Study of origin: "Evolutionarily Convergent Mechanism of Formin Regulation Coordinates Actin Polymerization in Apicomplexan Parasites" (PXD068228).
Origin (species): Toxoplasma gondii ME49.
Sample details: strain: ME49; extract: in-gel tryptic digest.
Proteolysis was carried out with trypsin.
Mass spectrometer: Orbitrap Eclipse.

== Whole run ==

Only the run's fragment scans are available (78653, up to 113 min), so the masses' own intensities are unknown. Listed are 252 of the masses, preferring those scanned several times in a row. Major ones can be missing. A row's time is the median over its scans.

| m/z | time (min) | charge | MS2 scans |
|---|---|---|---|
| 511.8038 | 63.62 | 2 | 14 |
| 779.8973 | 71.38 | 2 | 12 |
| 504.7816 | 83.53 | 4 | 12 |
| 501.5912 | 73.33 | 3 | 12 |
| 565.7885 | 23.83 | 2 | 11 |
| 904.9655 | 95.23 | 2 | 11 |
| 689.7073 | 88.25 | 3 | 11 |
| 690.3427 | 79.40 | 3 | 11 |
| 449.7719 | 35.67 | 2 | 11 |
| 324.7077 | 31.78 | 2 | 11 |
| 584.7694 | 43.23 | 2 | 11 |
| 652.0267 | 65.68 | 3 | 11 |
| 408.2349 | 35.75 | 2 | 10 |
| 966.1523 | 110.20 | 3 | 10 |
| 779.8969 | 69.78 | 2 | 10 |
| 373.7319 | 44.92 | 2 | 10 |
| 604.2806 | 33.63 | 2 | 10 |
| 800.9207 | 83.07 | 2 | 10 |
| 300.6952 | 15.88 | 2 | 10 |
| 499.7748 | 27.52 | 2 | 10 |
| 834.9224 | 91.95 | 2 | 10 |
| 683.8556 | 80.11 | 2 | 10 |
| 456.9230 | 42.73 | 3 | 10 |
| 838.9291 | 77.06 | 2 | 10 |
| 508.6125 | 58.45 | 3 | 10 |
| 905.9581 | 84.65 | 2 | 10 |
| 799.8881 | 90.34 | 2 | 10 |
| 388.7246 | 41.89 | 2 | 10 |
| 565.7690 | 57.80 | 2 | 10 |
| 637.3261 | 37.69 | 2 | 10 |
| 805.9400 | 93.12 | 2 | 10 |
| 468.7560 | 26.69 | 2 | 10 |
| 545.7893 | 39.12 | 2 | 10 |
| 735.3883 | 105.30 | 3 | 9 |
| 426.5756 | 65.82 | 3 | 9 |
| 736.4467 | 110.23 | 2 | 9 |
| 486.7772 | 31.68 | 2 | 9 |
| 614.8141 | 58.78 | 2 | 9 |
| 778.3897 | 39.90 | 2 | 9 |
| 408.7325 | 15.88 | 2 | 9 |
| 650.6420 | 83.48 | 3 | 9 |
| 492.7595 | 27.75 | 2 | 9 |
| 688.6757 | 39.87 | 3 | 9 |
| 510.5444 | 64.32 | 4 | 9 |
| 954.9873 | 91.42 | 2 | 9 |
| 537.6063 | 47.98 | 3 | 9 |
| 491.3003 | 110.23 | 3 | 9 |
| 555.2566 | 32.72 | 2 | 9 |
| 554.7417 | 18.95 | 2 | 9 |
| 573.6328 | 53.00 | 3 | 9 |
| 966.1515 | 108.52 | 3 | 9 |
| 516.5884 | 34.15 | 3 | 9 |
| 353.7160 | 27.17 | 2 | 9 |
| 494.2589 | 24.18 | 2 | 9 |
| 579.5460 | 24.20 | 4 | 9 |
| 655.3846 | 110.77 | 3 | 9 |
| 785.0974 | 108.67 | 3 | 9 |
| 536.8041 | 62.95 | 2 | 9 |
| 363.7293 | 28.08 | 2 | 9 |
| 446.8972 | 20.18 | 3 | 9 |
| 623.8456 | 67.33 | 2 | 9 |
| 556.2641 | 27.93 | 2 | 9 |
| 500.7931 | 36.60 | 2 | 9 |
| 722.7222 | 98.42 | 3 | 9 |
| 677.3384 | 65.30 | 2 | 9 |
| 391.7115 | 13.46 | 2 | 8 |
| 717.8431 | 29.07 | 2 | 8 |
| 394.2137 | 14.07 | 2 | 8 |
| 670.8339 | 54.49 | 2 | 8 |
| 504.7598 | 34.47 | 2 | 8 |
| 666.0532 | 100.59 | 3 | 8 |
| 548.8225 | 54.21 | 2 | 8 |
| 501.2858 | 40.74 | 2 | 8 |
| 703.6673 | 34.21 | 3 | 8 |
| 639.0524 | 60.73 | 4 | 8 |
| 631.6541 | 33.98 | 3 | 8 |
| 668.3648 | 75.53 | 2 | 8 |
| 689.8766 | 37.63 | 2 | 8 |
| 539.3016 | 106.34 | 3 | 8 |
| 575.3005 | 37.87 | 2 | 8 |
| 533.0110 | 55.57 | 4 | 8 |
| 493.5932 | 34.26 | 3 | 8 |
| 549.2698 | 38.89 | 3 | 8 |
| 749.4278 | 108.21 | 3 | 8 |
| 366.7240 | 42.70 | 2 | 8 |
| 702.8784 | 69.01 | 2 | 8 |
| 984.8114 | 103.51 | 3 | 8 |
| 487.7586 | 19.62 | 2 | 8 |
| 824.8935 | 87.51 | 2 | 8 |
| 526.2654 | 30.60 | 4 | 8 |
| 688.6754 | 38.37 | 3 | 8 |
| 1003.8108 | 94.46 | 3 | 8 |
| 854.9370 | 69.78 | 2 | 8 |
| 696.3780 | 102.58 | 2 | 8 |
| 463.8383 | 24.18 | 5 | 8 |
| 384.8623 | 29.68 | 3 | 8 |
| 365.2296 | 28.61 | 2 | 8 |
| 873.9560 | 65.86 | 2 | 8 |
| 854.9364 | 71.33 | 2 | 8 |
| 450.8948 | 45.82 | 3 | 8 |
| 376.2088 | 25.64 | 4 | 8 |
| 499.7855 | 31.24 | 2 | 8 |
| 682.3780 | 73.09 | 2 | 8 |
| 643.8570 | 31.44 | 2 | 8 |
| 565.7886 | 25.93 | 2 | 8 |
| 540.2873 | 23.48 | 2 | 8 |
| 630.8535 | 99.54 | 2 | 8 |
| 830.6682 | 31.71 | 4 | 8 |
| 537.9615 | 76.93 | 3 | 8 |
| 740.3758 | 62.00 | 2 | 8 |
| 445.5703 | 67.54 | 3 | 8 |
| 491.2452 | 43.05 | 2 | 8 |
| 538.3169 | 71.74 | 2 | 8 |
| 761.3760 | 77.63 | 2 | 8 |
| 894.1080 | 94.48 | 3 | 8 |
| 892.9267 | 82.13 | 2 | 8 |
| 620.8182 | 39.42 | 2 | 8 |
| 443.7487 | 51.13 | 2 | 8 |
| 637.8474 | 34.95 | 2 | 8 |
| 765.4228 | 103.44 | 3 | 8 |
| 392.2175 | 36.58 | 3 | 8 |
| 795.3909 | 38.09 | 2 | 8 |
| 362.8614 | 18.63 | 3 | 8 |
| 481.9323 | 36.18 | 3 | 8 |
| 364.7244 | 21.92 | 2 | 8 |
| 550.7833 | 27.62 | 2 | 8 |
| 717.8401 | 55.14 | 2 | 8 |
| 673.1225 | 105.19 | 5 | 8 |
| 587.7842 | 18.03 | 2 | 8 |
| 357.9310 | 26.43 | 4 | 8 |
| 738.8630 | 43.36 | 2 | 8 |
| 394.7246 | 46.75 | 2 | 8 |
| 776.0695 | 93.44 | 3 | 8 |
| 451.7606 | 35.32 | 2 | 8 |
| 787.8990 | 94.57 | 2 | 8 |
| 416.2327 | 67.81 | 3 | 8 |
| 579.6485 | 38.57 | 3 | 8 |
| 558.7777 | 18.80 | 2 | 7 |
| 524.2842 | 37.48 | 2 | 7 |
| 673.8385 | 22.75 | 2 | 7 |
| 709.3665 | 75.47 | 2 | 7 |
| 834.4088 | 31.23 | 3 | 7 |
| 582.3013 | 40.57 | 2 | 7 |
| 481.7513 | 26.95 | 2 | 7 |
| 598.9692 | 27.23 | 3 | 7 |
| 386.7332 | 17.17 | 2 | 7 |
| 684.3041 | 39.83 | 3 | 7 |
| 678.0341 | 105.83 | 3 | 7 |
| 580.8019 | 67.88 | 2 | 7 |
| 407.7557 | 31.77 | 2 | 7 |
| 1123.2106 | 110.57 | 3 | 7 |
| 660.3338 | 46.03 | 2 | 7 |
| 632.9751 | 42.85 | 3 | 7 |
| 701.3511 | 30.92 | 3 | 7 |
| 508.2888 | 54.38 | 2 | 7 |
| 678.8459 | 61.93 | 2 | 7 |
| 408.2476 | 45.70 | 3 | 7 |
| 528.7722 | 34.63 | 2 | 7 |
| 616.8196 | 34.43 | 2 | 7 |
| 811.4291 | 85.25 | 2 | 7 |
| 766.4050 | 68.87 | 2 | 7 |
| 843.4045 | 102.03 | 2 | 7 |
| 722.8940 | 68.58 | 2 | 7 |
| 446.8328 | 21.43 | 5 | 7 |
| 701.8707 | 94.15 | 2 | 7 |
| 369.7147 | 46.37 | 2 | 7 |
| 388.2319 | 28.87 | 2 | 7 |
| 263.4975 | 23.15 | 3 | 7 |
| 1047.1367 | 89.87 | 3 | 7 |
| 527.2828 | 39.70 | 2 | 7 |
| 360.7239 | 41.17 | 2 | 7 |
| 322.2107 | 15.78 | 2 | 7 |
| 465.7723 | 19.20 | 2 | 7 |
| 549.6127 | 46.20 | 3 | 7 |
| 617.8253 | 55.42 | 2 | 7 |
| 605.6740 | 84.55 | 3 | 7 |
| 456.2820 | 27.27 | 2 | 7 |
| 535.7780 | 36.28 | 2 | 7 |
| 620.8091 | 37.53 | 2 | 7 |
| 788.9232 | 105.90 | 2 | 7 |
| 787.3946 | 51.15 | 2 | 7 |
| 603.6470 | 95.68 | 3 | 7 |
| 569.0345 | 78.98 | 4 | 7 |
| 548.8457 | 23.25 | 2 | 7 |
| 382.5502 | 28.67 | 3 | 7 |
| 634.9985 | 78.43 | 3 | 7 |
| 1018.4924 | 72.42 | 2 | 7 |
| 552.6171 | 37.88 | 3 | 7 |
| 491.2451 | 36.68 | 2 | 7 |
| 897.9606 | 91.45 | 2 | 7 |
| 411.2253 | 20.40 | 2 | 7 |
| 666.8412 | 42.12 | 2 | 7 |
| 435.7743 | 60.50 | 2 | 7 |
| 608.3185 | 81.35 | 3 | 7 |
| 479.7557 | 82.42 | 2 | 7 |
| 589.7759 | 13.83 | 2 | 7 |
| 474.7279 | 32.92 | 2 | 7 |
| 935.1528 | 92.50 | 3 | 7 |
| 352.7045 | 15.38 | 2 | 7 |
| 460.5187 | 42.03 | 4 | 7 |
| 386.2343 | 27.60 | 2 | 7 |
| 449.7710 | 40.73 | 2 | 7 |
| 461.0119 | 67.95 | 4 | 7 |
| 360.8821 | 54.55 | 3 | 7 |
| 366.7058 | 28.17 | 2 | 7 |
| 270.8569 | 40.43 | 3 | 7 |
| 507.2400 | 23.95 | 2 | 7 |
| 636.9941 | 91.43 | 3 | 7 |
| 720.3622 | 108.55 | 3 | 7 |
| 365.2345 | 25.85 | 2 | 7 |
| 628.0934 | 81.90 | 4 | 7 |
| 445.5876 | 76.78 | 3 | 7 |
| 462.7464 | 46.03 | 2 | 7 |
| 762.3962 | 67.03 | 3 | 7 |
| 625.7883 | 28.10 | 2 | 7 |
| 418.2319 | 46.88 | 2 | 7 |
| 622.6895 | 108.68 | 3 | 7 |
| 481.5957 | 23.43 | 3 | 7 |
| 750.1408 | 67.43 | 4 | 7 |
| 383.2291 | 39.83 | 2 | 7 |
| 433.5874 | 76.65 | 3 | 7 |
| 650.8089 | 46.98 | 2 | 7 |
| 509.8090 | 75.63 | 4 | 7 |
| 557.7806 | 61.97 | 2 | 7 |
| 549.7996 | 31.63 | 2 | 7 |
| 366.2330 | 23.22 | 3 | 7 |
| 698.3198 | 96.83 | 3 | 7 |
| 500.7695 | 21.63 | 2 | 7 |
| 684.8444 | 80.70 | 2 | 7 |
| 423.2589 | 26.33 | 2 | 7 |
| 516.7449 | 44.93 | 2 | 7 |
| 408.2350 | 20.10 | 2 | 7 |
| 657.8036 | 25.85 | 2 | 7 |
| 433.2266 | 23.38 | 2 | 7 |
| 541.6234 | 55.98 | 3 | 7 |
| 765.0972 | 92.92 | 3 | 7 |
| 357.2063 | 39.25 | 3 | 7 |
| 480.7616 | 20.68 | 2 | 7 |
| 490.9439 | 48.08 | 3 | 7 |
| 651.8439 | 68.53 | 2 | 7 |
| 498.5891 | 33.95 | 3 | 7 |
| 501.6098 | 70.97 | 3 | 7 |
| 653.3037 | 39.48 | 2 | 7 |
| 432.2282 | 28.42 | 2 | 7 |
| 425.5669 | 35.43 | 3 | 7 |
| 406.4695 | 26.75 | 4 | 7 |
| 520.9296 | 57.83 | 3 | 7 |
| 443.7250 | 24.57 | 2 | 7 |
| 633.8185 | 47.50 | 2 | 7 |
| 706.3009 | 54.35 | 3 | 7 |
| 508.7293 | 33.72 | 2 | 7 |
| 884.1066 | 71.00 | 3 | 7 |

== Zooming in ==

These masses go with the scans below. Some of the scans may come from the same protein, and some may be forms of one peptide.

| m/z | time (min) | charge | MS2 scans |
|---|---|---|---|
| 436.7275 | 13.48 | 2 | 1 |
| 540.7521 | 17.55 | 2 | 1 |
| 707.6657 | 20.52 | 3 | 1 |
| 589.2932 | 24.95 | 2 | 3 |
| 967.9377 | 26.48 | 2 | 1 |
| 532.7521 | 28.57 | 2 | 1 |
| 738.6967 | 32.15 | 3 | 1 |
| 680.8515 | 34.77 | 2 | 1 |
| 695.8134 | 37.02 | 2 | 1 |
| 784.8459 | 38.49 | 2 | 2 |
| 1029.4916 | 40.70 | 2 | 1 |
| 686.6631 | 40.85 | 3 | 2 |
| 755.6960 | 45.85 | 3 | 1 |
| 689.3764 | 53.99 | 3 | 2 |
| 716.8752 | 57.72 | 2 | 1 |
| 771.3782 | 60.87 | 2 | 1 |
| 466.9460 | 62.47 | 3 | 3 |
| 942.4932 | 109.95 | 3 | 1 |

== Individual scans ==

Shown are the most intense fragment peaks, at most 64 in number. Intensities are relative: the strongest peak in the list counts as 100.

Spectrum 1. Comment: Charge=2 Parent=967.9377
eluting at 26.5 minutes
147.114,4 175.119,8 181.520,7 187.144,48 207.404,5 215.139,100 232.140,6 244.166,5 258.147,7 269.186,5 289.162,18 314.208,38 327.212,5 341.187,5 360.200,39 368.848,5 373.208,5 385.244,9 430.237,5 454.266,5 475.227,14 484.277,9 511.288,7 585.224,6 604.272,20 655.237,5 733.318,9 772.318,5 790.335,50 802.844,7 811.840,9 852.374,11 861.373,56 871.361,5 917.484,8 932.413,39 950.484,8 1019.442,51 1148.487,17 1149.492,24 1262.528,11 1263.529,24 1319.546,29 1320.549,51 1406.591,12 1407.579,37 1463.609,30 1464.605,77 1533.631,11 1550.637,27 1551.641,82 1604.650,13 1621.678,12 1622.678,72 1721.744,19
Best candidate: TLVASGSGNESAAGEEDAGGR
P(correct): 0.99
Source protein: Uncharacterized protein (TGME49_232800, S8EZP4)
Labelled peaks: {"y1 +R": 175.12, "y2 +G": 232.14, "y3 +G": 289.16, "y4 +A": 360.20, "y5 +D": 475.23, "y6 +E": 604.27, "y7 +E": 733.32, "y8 +G": 790.34, "y9 +A": 861.37, "y10 +A": 932.41, "y11 +S": 1019.44, "y12 +E": 1148.49, "y13 +N": 1262.53, "y14 +G": 1319.55, "y15 +S": 1406.59, "y16 +G": 1463.61, "y17 +S": 1550.64, "y18 +A": 1621.68, "b2 +TL": 215.14, "b3 +V": 314.21, "b4 +A": 385.24, "y8-18": 772.32, "y18-17": 1604.65, "b5-18": 454.27, "b6-18": 511.29, "a2": 187.14, "internal-VAS": 258.15, "y12 13C": 1149.49}

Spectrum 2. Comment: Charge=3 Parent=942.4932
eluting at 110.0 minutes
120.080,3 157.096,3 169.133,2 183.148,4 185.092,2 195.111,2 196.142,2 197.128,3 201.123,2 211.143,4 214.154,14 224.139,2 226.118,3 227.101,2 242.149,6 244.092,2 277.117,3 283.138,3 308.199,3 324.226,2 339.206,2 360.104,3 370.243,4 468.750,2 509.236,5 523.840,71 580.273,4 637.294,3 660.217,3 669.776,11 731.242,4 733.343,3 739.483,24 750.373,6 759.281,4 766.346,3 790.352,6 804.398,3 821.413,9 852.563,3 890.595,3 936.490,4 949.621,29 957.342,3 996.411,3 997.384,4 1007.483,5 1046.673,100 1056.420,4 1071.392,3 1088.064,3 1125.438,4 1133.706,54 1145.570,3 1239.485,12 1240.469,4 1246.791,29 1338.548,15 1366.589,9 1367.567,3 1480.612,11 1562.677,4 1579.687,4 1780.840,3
Best candidate: QIPAGGPEAGEDDENVLSPPLPLLAVAR
P(correct): 0.90
Source protein: Uncharacterized protein (TGME49_232800, S8EZP4)
Labelled peaks: {"y7": 739.48, "y7^2": 370.24, "y8 +L": 852.56, "y9 +P": 949.62, "y10 +P": 1046.67, "y10^2": 523.84, "y11 +S": 1133.71, "y12 +L": 1246.79, "b2 +QI": 242.15, "b3 +P": 339.21, "b8": 750.37, "b9 +A": 821.41, "b11 +GE": 1007.48, "b14 +DDE": 1366.59, "b15 +N": 1480.61, "b16 +V": 1579.69, "b2-18": 224.14, "b8-17": 733.34, "b9-17": 804.40, "b16-17": 1562.68, "a2": 214.15, "precursor-18^3": 936.49, "internal-SP-28": 157.10, "internal-IP-28": 183.15, "internal-SP": 185.09, "internal-PP": 195.11, "internal-LS": 201.12, "internal-IP": 211.14, "internal-PAG": 226.12, "internal-PE": 227.10, "internal-EN": 244.09, "internal-PAGG": 283.14, "internal-PPL": 308.20, "internal-LPL": 324.23, "internal-EDD": 360.10, "internal-PAGGPE": 509.24}

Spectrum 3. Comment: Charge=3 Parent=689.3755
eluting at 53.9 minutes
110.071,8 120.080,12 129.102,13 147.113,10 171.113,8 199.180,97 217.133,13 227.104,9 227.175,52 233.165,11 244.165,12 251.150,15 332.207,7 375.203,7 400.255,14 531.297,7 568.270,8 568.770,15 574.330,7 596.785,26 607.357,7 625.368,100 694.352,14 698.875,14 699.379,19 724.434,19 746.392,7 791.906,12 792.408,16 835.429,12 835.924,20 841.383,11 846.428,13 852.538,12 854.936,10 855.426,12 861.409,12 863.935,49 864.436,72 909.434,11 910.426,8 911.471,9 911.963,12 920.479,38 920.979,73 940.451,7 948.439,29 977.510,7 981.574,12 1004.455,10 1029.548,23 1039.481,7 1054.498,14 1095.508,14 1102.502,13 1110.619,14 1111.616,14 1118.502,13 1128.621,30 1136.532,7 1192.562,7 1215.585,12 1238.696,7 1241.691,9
Best candidate: LLLGSGEGTQEEKVPGAGPVK
P(correct): 0.99
Source protein: Uncharacterized protein (TGME49_232800, S8EZP4)
Labelled peaks: {"y1 +K": 147.11, "y4 +GPV": 400.26, "y7 +PGA": 625.37, "y8 +V": 724.43, "y9 +K": 852.54, "y10 +E": 981.57, "y11 +E": 1110.62, "y12 +Q": 1238.70, "y14^2 +GT": 698.88, "y16^2 +GE": 791.91, "y17^2 +S": 835.43, "y18^2 +G": 863.94, "y19^2 +L": 920.48, "b2 +LL": 227.18, "y1-18": 129.10, "y18-18^2": 854.94, "y18-17^2": 855.43, "y19-18^2": 911.47, "y19-17^2": 911.96, "a2": 199.18, "internal-LG": 171.11, "y14^2 13C": 699.38, "y16^2 13C": 792.41, "y17^2 13C": 835.92, "y18^2 13C": 864.44, "y19^2 13C": 920.98, "y11 13C": 1111.62}
Further peaks fit a co-eluting peptide: ADPFSDGDLGAASR (2+), giving y6 574.33, y9 861.41, y10 948.44, y11 1095.51, y12 1192.56

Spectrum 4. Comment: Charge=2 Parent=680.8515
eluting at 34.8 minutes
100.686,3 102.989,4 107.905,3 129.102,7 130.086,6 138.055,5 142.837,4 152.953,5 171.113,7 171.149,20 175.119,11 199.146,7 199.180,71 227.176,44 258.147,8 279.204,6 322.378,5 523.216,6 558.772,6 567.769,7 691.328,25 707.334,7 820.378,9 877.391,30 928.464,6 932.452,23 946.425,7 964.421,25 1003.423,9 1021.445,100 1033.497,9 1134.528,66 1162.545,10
Best candidate: LLLGSGEGTQEEK
P(correct): 0.99
Source protein: Uncharacterized protein (TGME49_232800, S8EZP4)
Labelled peaks: {"y6": 691.33, "y8 +GE": 877.39, "y9 +S": 964.42, "y10 +G": 1021.45, "y11 +L": 1134.53, "y11^2": 567.77, "b2 +LL": 227.18, "y1-18": 129.10, "y1-17": 130.09, "y2-18": 258.15, "a2": 199.18, "internal-LG": 171.11}

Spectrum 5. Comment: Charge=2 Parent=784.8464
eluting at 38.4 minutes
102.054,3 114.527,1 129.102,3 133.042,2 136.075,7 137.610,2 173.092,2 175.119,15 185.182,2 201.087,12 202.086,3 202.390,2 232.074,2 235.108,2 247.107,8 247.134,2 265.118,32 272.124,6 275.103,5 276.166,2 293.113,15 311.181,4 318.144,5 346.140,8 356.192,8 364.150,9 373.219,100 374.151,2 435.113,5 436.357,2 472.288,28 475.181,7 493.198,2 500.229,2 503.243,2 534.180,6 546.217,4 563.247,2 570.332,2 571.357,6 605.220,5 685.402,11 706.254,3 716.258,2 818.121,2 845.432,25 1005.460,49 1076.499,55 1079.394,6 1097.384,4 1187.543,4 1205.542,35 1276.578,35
Best candidate: EYAEAC[+57.0215]C[+57.0215]NVVPTR
P(correct): 0.99
Source protein: Uncharacterized protein (TGME49_232800, S8EZP4)
Labelled peaks: {"y1 +R": 175.12, "y2 +T": 276.17, "y3 +P": 373.22, "y4 +V": 472.29, "y5 +V": 571.36, "y6 +N": 685.40, "y7 +C[+57.0215]": 845.43, "y8 +C[+57.0215]": 1005.46, "y9 +A": 1076.50, "y10 +E": 1205.54, "y11 +A": 1276.58, "b2 +EY": 293.11, "b3 +A": 364.15, "b4 +E": 493.20, "y3-17": 356.19, "b2-18": 275.10, "b3-18": 346.14, "b4-18": 475.18, "b5-18": 546.22, "b6-18": 706.25, "b9-18": 1079.39, "a1": 102.05, "a2": 265.12, "internal-AE-28": 173.09, "internal-AE": 201.09, "internal-AC[+57.0215]": 232.07, "internal-YA": 235.11, "internal-AEA": 272.12, "internal-C[+57.0215]NV": 374.15, "internal-C[+57.0215]C[+57.0215]N": 435.11, "internal-C[+57.0215]C[+57.0215]NV": 534.18, "imm C(cam)": 133.04, "imm Y": 136.08}

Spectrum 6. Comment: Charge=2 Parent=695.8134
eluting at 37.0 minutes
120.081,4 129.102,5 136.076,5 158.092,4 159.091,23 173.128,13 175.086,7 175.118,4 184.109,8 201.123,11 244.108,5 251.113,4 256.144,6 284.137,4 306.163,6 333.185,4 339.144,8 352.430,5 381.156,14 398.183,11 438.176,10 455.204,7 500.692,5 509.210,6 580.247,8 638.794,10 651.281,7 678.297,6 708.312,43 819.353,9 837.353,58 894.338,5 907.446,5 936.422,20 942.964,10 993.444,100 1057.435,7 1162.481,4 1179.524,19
Best candidate: NPWGVEGAASC[+57.0215]SR
P(correct): 0.99
Source protein: Uncharacterized protein (TGME49_232800, S8EZP4)
Labelled peaks: {"y1 +R": 175.12, "y4 +SC[+57.0215]S": 509.21, "y5 +A": 580.25, "y6 +A": 651.28, "y7 +G": 708.31, "y8 +E": 837.35, "y9 +V": 936.42, "y10 +G": 993.44, "y11 +W": 1179.52, "y12^2 +P": 638.79, "b3 +NPW": 398.18, "b4 +G": 455.20, "y1-17": 158.09, "y8-18": 819.35, "b3-17": 381.16, "b4-17": 438.18, "a2": 184.11, "internal-WG": 244.11, "imm W": 159.09}

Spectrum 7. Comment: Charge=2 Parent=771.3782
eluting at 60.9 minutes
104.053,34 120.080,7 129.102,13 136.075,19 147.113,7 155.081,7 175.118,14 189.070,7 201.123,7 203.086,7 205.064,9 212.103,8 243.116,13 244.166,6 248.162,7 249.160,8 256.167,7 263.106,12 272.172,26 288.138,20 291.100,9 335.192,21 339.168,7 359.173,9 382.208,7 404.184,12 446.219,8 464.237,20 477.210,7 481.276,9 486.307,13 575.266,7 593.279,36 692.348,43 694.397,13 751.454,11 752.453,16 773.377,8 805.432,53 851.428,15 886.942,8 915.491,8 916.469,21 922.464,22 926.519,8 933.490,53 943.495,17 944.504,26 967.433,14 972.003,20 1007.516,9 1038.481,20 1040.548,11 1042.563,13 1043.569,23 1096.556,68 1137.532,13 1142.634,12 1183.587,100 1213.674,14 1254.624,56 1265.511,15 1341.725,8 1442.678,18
Best candidate: VGMASYQLVEESTK
P(correct): 0.99
Source protein: Uncharacterized protein (TGME49_232800, S8EZP4)
Labelled peaks: {"y1 +K": 147.11, "y2 +T": 248.16, "y3 +S": 335.19, "y4 +E": 464.24, "y5 +E": 593.28, "y6 +V": 692.35, "y7 +L": 805.43, "y8 +Q": 933.49, "y9 +Y": 1096.56, "y10 +S": 1183.59, "y11 +A": 1254.62, "y13 +GM": 1442.68, "b3 +VGM": 288.14, "b4 +A": 359.17, "y5-18": 575.27, "y8-17": 916.47, "a2": 129.10, "internal-GM": 189.07, "internal-MA": 203.09, "imm M": 104.05, "imm Y": 136.08}

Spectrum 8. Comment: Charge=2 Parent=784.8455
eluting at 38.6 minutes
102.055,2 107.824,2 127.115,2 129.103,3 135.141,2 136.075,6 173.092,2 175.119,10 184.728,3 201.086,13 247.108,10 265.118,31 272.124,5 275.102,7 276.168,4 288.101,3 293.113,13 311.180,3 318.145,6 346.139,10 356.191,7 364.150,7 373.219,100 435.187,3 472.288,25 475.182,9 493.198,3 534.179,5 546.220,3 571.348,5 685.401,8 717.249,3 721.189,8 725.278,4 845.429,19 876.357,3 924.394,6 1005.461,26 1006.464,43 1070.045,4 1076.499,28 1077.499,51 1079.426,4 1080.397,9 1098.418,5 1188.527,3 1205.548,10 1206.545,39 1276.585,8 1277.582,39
Same precursor as scan 5 and at about the same time. The peaks in common include scan 5's y4, y5, y6, y7, y8, y9, y10 and y11.
Best candidate: EYAEAC[+57.0215]C[+57.0215]NVVPTR
P(correct): 0.99
Source protein: Uncharacterized protein (TGME49_232800, S8EZP4)
Labelled peaks: {"y1 +R": 175.12, "y2 +T": 276.17, "y3 +P": 373.22, "y4 +V": 472.29, "y5 +V": 571.35, "y6 +N": 685.40, "y7 +C[+57.0215]": 845.43, "y8 +C[+57.0215]": 1005.46, "y9 +A": 1076.50, "y10 +E": 1205.55, "y11 +A": 1276.59, "b2 +EY": 293.11, "b3 +A": 364.15, "b4 +E": 493.20, "y3-17": 356.19, "y10-17": 1188.53, "b2-18": 275.10, "b3-18": 346.14, "b4-18": 475.18, "b5-18": 546.22, "a1": 102.06, "a2": 265.12, "internal-AE-28": 173.09, "internal-AE": 201.09, "internal-AEA": 272.12, "internal-YAEA": 435.19, "internal-C[+57.0215]C[+57.0215]NV": 534.18, "imm Y": 136.08}

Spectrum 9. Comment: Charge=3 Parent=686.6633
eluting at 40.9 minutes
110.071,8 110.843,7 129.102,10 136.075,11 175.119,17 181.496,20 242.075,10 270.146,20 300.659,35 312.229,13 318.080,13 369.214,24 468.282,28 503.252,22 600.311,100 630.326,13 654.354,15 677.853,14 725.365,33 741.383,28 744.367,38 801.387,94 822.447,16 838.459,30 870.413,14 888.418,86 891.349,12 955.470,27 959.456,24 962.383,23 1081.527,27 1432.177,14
Best candidate: TPAVVGESVDGSASGGSPGAAER
P(correct): 0.99
Source protein: Uncharacterized protein (TGME49_232800, S8EZP4)
Labelled peaks: {"y1 +R": 175.12, "y6": 600.31, "y6^2": 300.66, "y8 +GS": 744.37, "y9 +G": 801.39, "y10 +S": 888.42, "y11 +A": 959.46, "b3 +TPA": 270.15, "b4 +V": 369.21, "b5 +V": 468.28, "b8 +GES": 741.38, "b10 +VD": 955.47, "y10-18": 870.41, "b12-18": 1081.53}

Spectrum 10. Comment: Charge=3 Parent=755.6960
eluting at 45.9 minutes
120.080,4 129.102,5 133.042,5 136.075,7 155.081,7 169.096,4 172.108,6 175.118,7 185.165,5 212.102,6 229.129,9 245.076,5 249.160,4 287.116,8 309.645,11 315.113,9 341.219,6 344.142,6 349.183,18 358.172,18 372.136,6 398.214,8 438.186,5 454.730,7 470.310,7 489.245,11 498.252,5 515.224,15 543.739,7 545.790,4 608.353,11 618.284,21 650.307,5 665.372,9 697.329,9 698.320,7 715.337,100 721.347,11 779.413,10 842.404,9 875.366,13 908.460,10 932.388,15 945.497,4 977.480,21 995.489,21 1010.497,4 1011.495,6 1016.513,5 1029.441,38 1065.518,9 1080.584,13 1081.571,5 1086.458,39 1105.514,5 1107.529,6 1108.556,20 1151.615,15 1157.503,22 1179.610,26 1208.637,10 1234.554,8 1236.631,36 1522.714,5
Best candidate: RGPSPLGNESLAGPGC[+57.0215]PPGDSSR
P(correct): 0.99
Source protein: Uncharacterized protein (TGME49_232800, S8EZP4)
Labelled peaks: {"y1 +R": 175.12, "y3 +SS": 349.18, "y6 +PGD": 618.28, "y6^2": 309.65, "y7 +P": 715.34, "y7^2": 358.17, "y8 +C[+57.0215]": 875.37, "y8^2": 438.19, "y9 +G": 932.39, "y10 +P": 1029.44, "y10^2": 515.22, "y11 +G": 1086.46, "y11^2": 543.74, "y12 +A": 1157.50, "b4": 398.21, "b6 +PL": 608.35, "b7 +G": 665.37, "b8 +N": 779.41, "b9 +E": 908.46, "b9^2": 454.73, "b10 +S": 995.49, "b10^2": 498.25, "b12 +LA": 1179.61, "b13 +G": 1236.63, "y7-18": 697.33, "b10-18": 977.48, "b10-18^2": 489.25, "b11-18^2": 545.79, "a12": 1151.62, "a13": 1208.64, "internal-GP": 155.08, "internal-GPG": 212.10, "internal-PGC[+57.0215]": 315.11, "internal-GPGC[+57.0215]": 372.14, "imm C(cam)": 133.04}

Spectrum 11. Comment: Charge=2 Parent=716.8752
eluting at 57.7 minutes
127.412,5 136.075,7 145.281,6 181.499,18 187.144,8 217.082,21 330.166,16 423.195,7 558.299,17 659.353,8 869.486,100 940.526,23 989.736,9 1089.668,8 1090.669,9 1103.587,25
Best candidate: SELYAPLTPAAGSR
P(correct): 0.90
Source protein: Uncharacterized protein (TGME49_232800, S8EZP4)
Labelled peaks: {"y6": 558.30, "y7 +T": 659.35, "y9 +PL": 869.49, "y10 +A": 940.53, "y11 +Y": 1103.59, "b2 +SE": 217.08, "b3 +L": 330.17, "imm Y": 136.08}

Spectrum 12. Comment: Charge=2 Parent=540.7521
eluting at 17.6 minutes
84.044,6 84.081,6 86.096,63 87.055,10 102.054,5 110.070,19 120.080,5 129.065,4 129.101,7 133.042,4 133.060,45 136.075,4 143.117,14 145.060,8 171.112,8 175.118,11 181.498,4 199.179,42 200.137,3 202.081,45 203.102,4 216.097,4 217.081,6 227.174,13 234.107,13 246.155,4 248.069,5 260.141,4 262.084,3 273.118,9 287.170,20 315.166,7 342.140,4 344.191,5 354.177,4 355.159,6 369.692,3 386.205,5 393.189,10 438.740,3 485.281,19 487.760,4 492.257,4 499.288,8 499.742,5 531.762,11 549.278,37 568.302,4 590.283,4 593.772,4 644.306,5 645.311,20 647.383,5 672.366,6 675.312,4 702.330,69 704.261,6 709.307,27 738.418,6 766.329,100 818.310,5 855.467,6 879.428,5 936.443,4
Best candidate: SGGLGC[+57.0215]GVM[+15.9949]AR
P(correct): 0.99
Source protein: Uncharacterized protein (TGME49_232800, S8EZP4)
Labelled peaks: {"y1 +R": 175.12, "y2 +A": 246.16, "y3 +M[+15.9949]": 393.19, "y4 +V": 492.26, "y5 +G": 549.28, "y6 +C[+57.0215]": 709.31, "y6^2": 355.16, "y7 +G": 766.33, "y9 +GL": 936.44, "b2 +SG": 145.06, "b3 +G": 202.08, "b4 +L": 315.17, "y5-64": 485.28, "y6-64": 645.31, "y7-64": 702.33, "b5-18": 354.18, "a4": 287.17, "internal-GL-28": 143.12, "internal-GL": 171.11, "imm L/I": 86.10, "imm C(cam)": 133.04}

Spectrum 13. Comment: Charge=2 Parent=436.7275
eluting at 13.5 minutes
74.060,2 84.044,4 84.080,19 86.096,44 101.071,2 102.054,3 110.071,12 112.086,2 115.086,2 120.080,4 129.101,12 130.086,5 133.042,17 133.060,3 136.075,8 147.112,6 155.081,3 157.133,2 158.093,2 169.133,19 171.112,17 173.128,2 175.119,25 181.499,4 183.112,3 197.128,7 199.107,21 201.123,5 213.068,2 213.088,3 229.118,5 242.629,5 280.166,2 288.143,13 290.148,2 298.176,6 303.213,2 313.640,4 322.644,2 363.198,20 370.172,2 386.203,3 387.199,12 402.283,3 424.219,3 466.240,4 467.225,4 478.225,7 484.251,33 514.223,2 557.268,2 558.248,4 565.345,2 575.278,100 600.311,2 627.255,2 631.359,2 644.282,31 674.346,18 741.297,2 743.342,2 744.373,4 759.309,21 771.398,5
Best candidate: TPVPDSTR
P(correct): 0.99
Source protein: Uncharacterized protein (TGME49_232800, S8EZP4)
Labelled peaks: {"y1 +R": 175.12, "y3 +ST": 363.20, "y4 +D": 478.23, "y5 +P": 575.28, "y5^2": 288.14, "y6 +V": 674.35, "y7 +P": 771.40, "y7^2": 386.20, "b2 +TP": 199.11, "b3 +V": 298.18, "y1-17": 158.09, "y5-18": 557.27, "y5-17": 558.25, "b3-18": 280.17, "a1": 74.06, "a2": 171.11, "internal-PV-28": 169.13, "internal-PV": 197.13, "internal-PD": 213.09, "imm R-17": 112.09}
Further peaks fit a co-eluting peptide: IDC[+57.0215]PPDR (2+), giving b2 229.12, y2 290.15, y3 387.20, y4 484.25, y5 644.28, y6 759.31

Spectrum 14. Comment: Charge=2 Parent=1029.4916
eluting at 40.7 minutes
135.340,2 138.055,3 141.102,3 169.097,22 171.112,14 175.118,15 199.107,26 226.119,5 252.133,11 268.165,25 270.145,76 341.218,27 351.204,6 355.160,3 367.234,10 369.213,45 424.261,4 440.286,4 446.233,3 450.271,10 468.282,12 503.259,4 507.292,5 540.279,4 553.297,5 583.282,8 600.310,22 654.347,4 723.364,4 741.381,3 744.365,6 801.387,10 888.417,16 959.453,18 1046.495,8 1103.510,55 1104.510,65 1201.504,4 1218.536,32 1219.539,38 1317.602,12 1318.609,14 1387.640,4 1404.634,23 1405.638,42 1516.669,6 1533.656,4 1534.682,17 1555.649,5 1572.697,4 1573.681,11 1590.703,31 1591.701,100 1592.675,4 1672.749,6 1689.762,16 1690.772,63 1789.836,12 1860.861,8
The same neutral mass as scan 9, in a different charge state and at about the same time. The peaks in common include that scan's b5, b8, y1, y6, y8, y9, y10 and y11.
Best candidate: TPAVVGESVDGSASGGSPGAAER
P(correct): 0.99
Source protein: Uncharacterized protein (TGME49_232800, S8EZP4)
Labelled peaks: {"y1 +R": 175.12, "y4 +AAE": 446.23, "y5 +G": 503.26, "y6 +P": 600.31, "y8 +GS": 744.37, "y9 +G": 801.39, "y10 +S": 888.42, "y11 +A": 959.45, "y12 +S": 1046.50, "y13 +G": 1103.51, "y14 +D": 1218.54, "y15 +V": 1317.60, "y16 +S": 1404.63, "y18 +GE": 1590.70, "y19 +V": 1689.76, "b2 +TP": 199.11, "b3 +A": 270.15, "b4 +V": 369.21, "b5 +V": 468.28, "b7 +GE": 654.35, "b8 +S": 741.38, "y6-17": 583.28, "y14-17": 1201.50, "y17-17": 1516.67, "y18-18": 1572.70, "y18-17": 1573.68, "y19-17": 1672.75, "b3-18": 252.13, "b4-18": 351.20, "b5-18": 450.27, "b6-18": 507.29, "b8-18": 723.36, "a2": 171.11, "a4": 341.22, "a5": 440.29, "internal-PA-28": 141.10, "internal-PA": 169.10, "internal-PGA": 226.12, "internal-PAV": 268.17, "internal-PAVV": 367.23, "internal-PAVVGE": 553.30, "y13 13C": 1104.51, "y14 13C": 1219.54, "y15 13C": 1318.61}

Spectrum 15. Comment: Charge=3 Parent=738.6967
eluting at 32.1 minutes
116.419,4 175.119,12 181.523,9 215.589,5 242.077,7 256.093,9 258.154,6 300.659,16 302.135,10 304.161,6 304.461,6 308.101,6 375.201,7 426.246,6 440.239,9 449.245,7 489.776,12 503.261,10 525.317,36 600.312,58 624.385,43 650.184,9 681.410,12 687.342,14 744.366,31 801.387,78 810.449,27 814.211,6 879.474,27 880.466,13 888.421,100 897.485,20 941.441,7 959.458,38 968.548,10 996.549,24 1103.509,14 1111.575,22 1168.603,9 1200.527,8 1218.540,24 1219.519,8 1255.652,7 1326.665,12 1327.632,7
Against scan 14, this peptide measures about 156.10 Da heavier. Recurring here: scan 14's y5, y6, y8, y9, y10, y11, y13 and y14. Shifted by that mass: scan 14's b3 to 426.25 (b4 here), b4 to 525.32 (b5 here), b5 to 624.39 (b6 here), b7 to 810.45 (b8 here), b8 to 897.49 (b9 here).
Best candidate: RTPAVVGESVDGSASGGSPGAAER
P(correct): 0.99
Source protein: Uncharacterized protein (TGME49_232800, S8EZP4)
Labelled peaks: {"y1 +R": 175.12, "y2 +E": 304.16, "y3 +A": 375.20, "y5 +GA": 503.26, "y6 +P": 600.31, "y6^2": 300.66, "y7 +S": 687.34, "y8 +G": 744.37, "y9 +G": 801.39, "y10 +S": 888.42, "y11 +A": 959.46, "y13 +GS": 1103.51, "y14 +D": 1218.54, "b2 +RT": 258.15, "b4 +PA": 426.25, "b5 +V": 525.32, "b6 +V": 624.39, "b7 +G": 681.41, "b8 +E": 810.45, "b9 +S": 897.49, "b9^2": 449.25, "b10 +V": 996.55, "b11 +D": 1111.58, "b12 +G": 1168.60, "b14 +SA": 1326.67, "y11-18": 941.44, "y14-18": 1200.53, "b9-18": 879.47, "b9-17": 880.47, "b9-18^2": 440.24, "b10-18^2": 489.78, "internal-SVD": 302.14}

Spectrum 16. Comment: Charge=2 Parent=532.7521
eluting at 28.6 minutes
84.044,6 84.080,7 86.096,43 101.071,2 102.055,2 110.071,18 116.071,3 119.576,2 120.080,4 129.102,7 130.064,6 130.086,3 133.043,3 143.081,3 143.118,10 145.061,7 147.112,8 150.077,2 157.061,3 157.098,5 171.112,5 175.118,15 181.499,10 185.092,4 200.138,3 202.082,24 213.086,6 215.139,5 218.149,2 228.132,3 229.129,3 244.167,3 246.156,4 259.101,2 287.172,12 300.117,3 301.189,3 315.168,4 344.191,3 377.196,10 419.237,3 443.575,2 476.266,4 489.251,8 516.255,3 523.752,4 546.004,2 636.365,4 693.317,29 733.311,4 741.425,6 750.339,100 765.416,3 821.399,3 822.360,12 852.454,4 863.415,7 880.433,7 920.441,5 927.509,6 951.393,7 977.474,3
Compared with scan 12, this peptide measures about 16.00 Da lighter. Recurring here: scan 12's b2, b3, b4, y1 and y2. Shifted by that mass: that scan's y3 to 377.20, y4 to 476.27, y6 to 693.32, y7 to 750.34, y9 to 920.44.
Best candidate: SGGLGC[+57.0215]GVMAR
P(correct): 0.99
Source protein: Uncharacterized protein (TGME49_232800, S8EZP4)
Labelled peaks: {"y1 +R": 175.12, "y2 +A": 246.16, "y3 +M": 377.20, "y4 +V": 476.27, "y6 +C[+57.0215]G": 693.32, "y7 +G": 750.34, "y8 +L": 863.42, "y9 +G": 920.44, "y10 +G": 977.47, "b2 +SG": 145.06, "b3 +G": 202.08, "b4 +L": 315.17, "y2-17": 229.13, "y5-17": 516.26, "y7-17": 733.31, "a4": 287.17, "precursor-18^2": 523.75, "internal-GV-28": 129.10, "internal-GL-28": 143.12, "internal-GV": 157.10, "internal-GL": 171.11, "internal-GGL": 228.13, "imm L/I": 86.10, "imm C(cam)": 133.04}

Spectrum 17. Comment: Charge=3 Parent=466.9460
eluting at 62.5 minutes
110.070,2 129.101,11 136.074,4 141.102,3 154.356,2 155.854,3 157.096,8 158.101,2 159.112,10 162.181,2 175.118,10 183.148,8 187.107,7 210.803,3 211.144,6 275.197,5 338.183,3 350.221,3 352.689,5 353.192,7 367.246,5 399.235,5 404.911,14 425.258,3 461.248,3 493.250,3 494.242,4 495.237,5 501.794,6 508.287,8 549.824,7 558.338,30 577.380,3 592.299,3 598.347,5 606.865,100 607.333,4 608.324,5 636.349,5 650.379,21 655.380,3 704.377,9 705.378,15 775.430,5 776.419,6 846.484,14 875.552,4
Best candidate: VSPLRPLQGLYR
P(correct): 0.99
Source protein: Uncharacterized protein (TGME49_232800, S8EZP4)
Labelled peaks: {"y1 +R": 175.12, "y2 +Y": 338.18, "y4 +GL": 508.29, "y5 +Q": 636.35, "y7 +PL": 846.48, "y8^2 +R": 501.79, "y9^2 +L": 558.34, "y10^2 +P": 606.87, "y10^3": 404.91, "y11^2 +S": 650.38, "b2 +VS": 187.11, "y9-17^2": 549.82, "y10-17^2": 598.35, "a2": 159.11, "internal-PL-28": 183.15, "internal-PL": 211.14, "internal-PLR": 367.25, "internal-PLRPL": 577.38, "imm Y": 136.07}

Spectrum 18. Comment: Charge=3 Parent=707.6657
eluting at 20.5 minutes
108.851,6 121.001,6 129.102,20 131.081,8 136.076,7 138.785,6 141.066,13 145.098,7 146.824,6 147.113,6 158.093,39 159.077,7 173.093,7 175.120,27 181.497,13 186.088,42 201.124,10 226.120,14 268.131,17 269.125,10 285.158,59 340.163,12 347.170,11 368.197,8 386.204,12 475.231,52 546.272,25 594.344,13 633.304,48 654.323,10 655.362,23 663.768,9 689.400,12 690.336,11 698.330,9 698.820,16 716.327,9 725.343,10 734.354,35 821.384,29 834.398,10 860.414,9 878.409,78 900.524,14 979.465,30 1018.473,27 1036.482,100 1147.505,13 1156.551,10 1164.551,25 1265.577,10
Best candidate: NAVTATGGPSTQGTGSTSAGAGDR
P(correct): 0.99
Source protein: Uncharacterized protein (TGME49_232800, S8EZP4)
Labelled peaks: {"y1 +R": 175.12, "y3 +GD": 347.17, "y5 +GA": 475.23, "y6 +A": 546.27, "y7 +S": 633.30, "y8 +T": 734.35, "y9 +S": 821.38, "y10 +G": 878.41, "y11 +T": 979.47, "y12 +G": 1036.48, "y13 +Q": 1164.55, "y14 +T": 1265.58, "y16^2 +PS": 725.34, "b2 +NA": 186.09, "b3 +V": 285.16, "b4 +T": 386.20, "y8-18": 716.33, "y12-18": 1018.47, "y13-17": 1147.51, "b3-17": 268.13, "b4-18": 368.20, "b8-18": 654.32, "a2": 158.09, "internal-TG-18": 141.07, "internal-TA-28": 145.10, "internal-TG": 159.08, "internal-TA": 173.09, "internal-VT": 201.12}

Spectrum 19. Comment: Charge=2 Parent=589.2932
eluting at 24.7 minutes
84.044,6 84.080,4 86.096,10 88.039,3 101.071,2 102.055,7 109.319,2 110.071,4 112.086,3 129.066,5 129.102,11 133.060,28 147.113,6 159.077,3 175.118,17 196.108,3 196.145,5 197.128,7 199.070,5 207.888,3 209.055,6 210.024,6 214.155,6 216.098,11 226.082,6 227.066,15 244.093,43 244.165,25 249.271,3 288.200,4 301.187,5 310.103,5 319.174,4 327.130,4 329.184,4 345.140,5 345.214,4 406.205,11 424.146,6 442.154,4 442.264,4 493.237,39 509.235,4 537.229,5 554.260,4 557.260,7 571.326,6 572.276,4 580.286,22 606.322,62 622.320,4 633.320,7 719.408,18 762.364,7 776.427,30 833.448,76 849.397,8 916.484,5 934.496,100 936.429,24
Best candidate: DQTGGIISSGSR
P(correct): 0.99
Source protein: Uncharacterized protein (TGME49_232800, S8EZP4)
Labelled peaks: {"y1 +R": 175.12, "y3 +GS": 319.17, "y4 +S": 406.21, "y5 +S": 493.24, "y6 +I": 606.32, "y7 +I": 719.41, "y8 +G": 776.43, "y9 +G": 833.45, "y10 +T": 934.50, "b2 +DQ": 244.09, "b3 +T": 345.14, "y10-18": 916.48, "b2-18": 226.08, "b2-17": 227.07, "b3-18": 327.13, "b5-17": 442.15, "b6-18": 554.26, "a1": 88.04, "a2": 216.10, "precursor-18^2": 580.29, "internal-TG": 159.08, "internal-TGGI": 329.18, "imm Q-17": 84.04, "imm L/I": 86.10, "imm Q": 101.07, "imm R-17": 112.09}

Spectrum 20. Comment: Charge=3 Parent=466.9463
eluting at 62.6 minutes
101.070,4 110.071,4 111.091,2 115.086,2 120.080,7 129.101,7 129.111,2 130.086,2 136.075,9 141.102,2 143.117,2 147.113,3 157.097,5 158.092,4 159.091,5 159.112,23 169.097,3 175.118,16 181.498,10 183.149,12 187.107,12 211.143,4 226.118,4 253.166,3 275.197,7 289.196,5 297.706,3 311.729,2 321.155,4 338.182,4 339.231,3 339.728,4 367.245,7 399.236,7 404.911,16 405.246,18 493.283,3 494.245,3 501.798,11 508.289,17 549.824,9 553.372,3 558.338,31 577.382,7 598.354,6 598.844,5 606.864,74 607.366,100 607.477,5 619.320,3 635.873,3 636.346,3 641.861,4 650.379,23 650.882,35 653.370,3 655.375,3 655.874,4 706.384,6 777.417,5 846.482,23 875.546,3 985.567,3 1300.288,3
Same precursor as scan 17 and at about the same time. Recurring here: that scan's y4, y5, y7, y8^2, y9^2, y10^2, y10^3 and y11^2.
Best candidate: VSPLRPLQGLYR
P(correct): 0.99
Source protein: Uncharacterized protein (TGME49_232800, S8EZP4)
Labelled peaks: {"y1 +R": 175.12, "y2 +Y": 338.18, "y4 +GL": 508.29, "y5 +Q": 636.35, "y7 +PL": 846.48, "y8^2 +R": 501.80, "y9^2 +L": 558.34, "y10^2 +P": 606.86, "y10^3": 404.91, "y11^2 +S": 650.38, "b2 +VS": 187.11, "y1-17": 158.09, "y2-17": 321.16, "y5-17": 619.32, "y8-17^2": 493.28, "y9-17^2": 549.82, "y10-17^2": 598.35, "y11-17^2": 641.86, "b2-18": 169.10, "a2": 159.11, "internal-PL-28": 183.15, "internal-PL": 211.14, "internal-PLR": 367.25, "internal-PLRPL": 577.38, "imm Q": 101.07, "imm Y": 136.08, "y10^3 13C": 405.25, "y10^2 13C": 607.37, "y11^2 13C": 650.88}

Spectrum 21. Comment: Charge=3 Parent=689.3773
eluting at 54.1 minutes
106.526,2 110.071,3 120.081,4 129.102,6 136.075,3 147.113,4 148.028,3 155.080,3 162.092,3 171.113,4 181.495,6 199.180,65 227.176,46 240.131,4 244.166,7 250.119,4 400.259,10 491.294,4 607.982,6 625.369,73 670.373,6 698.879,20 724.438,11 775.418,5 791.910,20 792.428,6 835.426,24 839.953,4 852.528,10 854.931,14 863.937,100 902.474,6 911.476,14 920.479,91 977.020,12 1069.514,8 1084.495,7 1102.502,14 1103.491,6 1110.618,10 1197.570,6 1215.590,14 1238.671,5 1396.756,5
Same precursor as scan 3 and at about the same time. Shared peaks include scan 3's y9, y11, y12, y14^2, y16^2, y17^2, y18^2 and y19^2.
Best candidate: LLLGSGEGTQEEKVPGAGPVK
P(correct): 0.99
Source protein: Uncharacterized protein (TGME49_232800, S8EZP4)
Labelled peaks: {"y1 +K": 147.11, "y4 +GPV": 400.26, "y7 +PGA": 625.37, "y8 +V": 724.44, "y9 +K": 852.53, "y10^2 +E": 491.29, "y11 +E": 1110.62, "y12 +Q": 1238.67, "y14 +GT": 1396.76, "y14^2": 698.88, "y16^2 +GE": 791.91, "y17^2 +S": 835.43, "y18^2 +G": 863.94, "y19^2 +L": 920.48, "y20^2 +L": 977.02, "b2 +LL": 227.18, "b7": 670.37, "y1-18": 129.10, "y18-18^2": 854.93, "y19-18^2": 911.48, "b12-17": 1197.57, "a2": 199.18, "internal-LG": 171.11}

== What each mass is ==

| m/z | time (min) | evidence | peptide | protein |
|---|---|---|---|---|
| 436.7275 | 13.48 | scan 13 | TPVPDSTR | Uncharacterized protein (S8EZP4) |
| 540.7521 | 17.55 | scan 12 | SGGLGC[+57.0215]GVM[+15.9949]AR | Uncharacterized protein (S8EZP4) |
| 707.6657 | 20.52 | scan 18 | NAVTATGGPSTQGTGSTSAGAGDR | Uncharacterized protein (S8EZP4) |
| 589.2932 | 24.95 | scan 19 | DQTGGIISSGSR | Uncharacterized protein (S8EZP4) |
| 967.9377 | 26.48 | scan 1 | TLVASGSGNESAAGEEDAGGR | Uncharacterized protein (S8EZP4) |
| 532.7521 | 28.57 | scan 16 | SGGLGC[+57.0215]GVMAR | Uncharacterized protein (S8EZP4) |
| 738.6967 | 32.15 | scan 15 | RTPAVVGESVDGSASGGSPGAAER | Uncharacterized protein (S8EZP4) |
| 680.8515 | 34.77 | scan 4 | LLLGSGEGTQEEK | Uncharacterized protein (S8EZP4) |
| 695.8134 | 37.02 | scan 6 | NPWGVEGAASC[+57.0215]SR | Uncharacterized protein (S8EZP4) |
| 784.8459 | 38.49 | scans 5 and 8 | EYAEAC[+57.0215]C[+57.0215]NVVPTR | Uncharacterized protein (S8EZP4) |
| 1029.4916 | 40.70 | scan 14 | TPAVVGESVDGSASGGSPGAAER | Uncharacterized protein (S8EZP4) |
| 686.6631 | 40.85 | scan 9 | TPAVVGESVDGSASGGSPGAAER | Uncharacterized protein (S8EZP4) |
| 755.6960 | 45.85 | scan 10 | RGPSPLGNESLAGPGC[+57.0215]PPGDSSR | Uncharacterized protein (S8EZP4) |
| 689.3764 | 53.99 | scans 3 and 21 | LLLGSGEGTQEEKVPGAGPVK | Uncharacterized protein (S8EZP4) |
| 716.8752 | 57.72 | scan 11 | SELYAPLTPAAGSR | Uncharacterized protein (S8EZP4) |
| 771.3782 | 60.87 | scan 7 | VGMASYQLVEESTK | Uncharacterized protein (S8EZP4) |
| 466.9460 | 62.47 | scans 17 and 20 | VSPLRPLQGLYR | Uncharacterized protein (S8EZP4) |
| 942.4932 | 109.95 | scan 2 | QIPAGGPEAGEDDENVLSPPLPLLAVAR | Uncharacterized protein (S8EZP4) |

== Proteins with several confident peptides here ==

- Scans 1, 2, 3, 4, 5, 6, 7, 8, 9, 10, 11, 12, 13, 14, 15, 16, 17, 18, 19, 20 and 21: 16 peptides of Uncharacterized protein (TGME49_232800, S8EZP4). These scans cover residues 775-786, 803-815, 840-862, 957-975, 1023-1043, 1119-1142, 1179-1218, 1289-1340, 1373-1385 and 1390-1410 of its 1503 residues.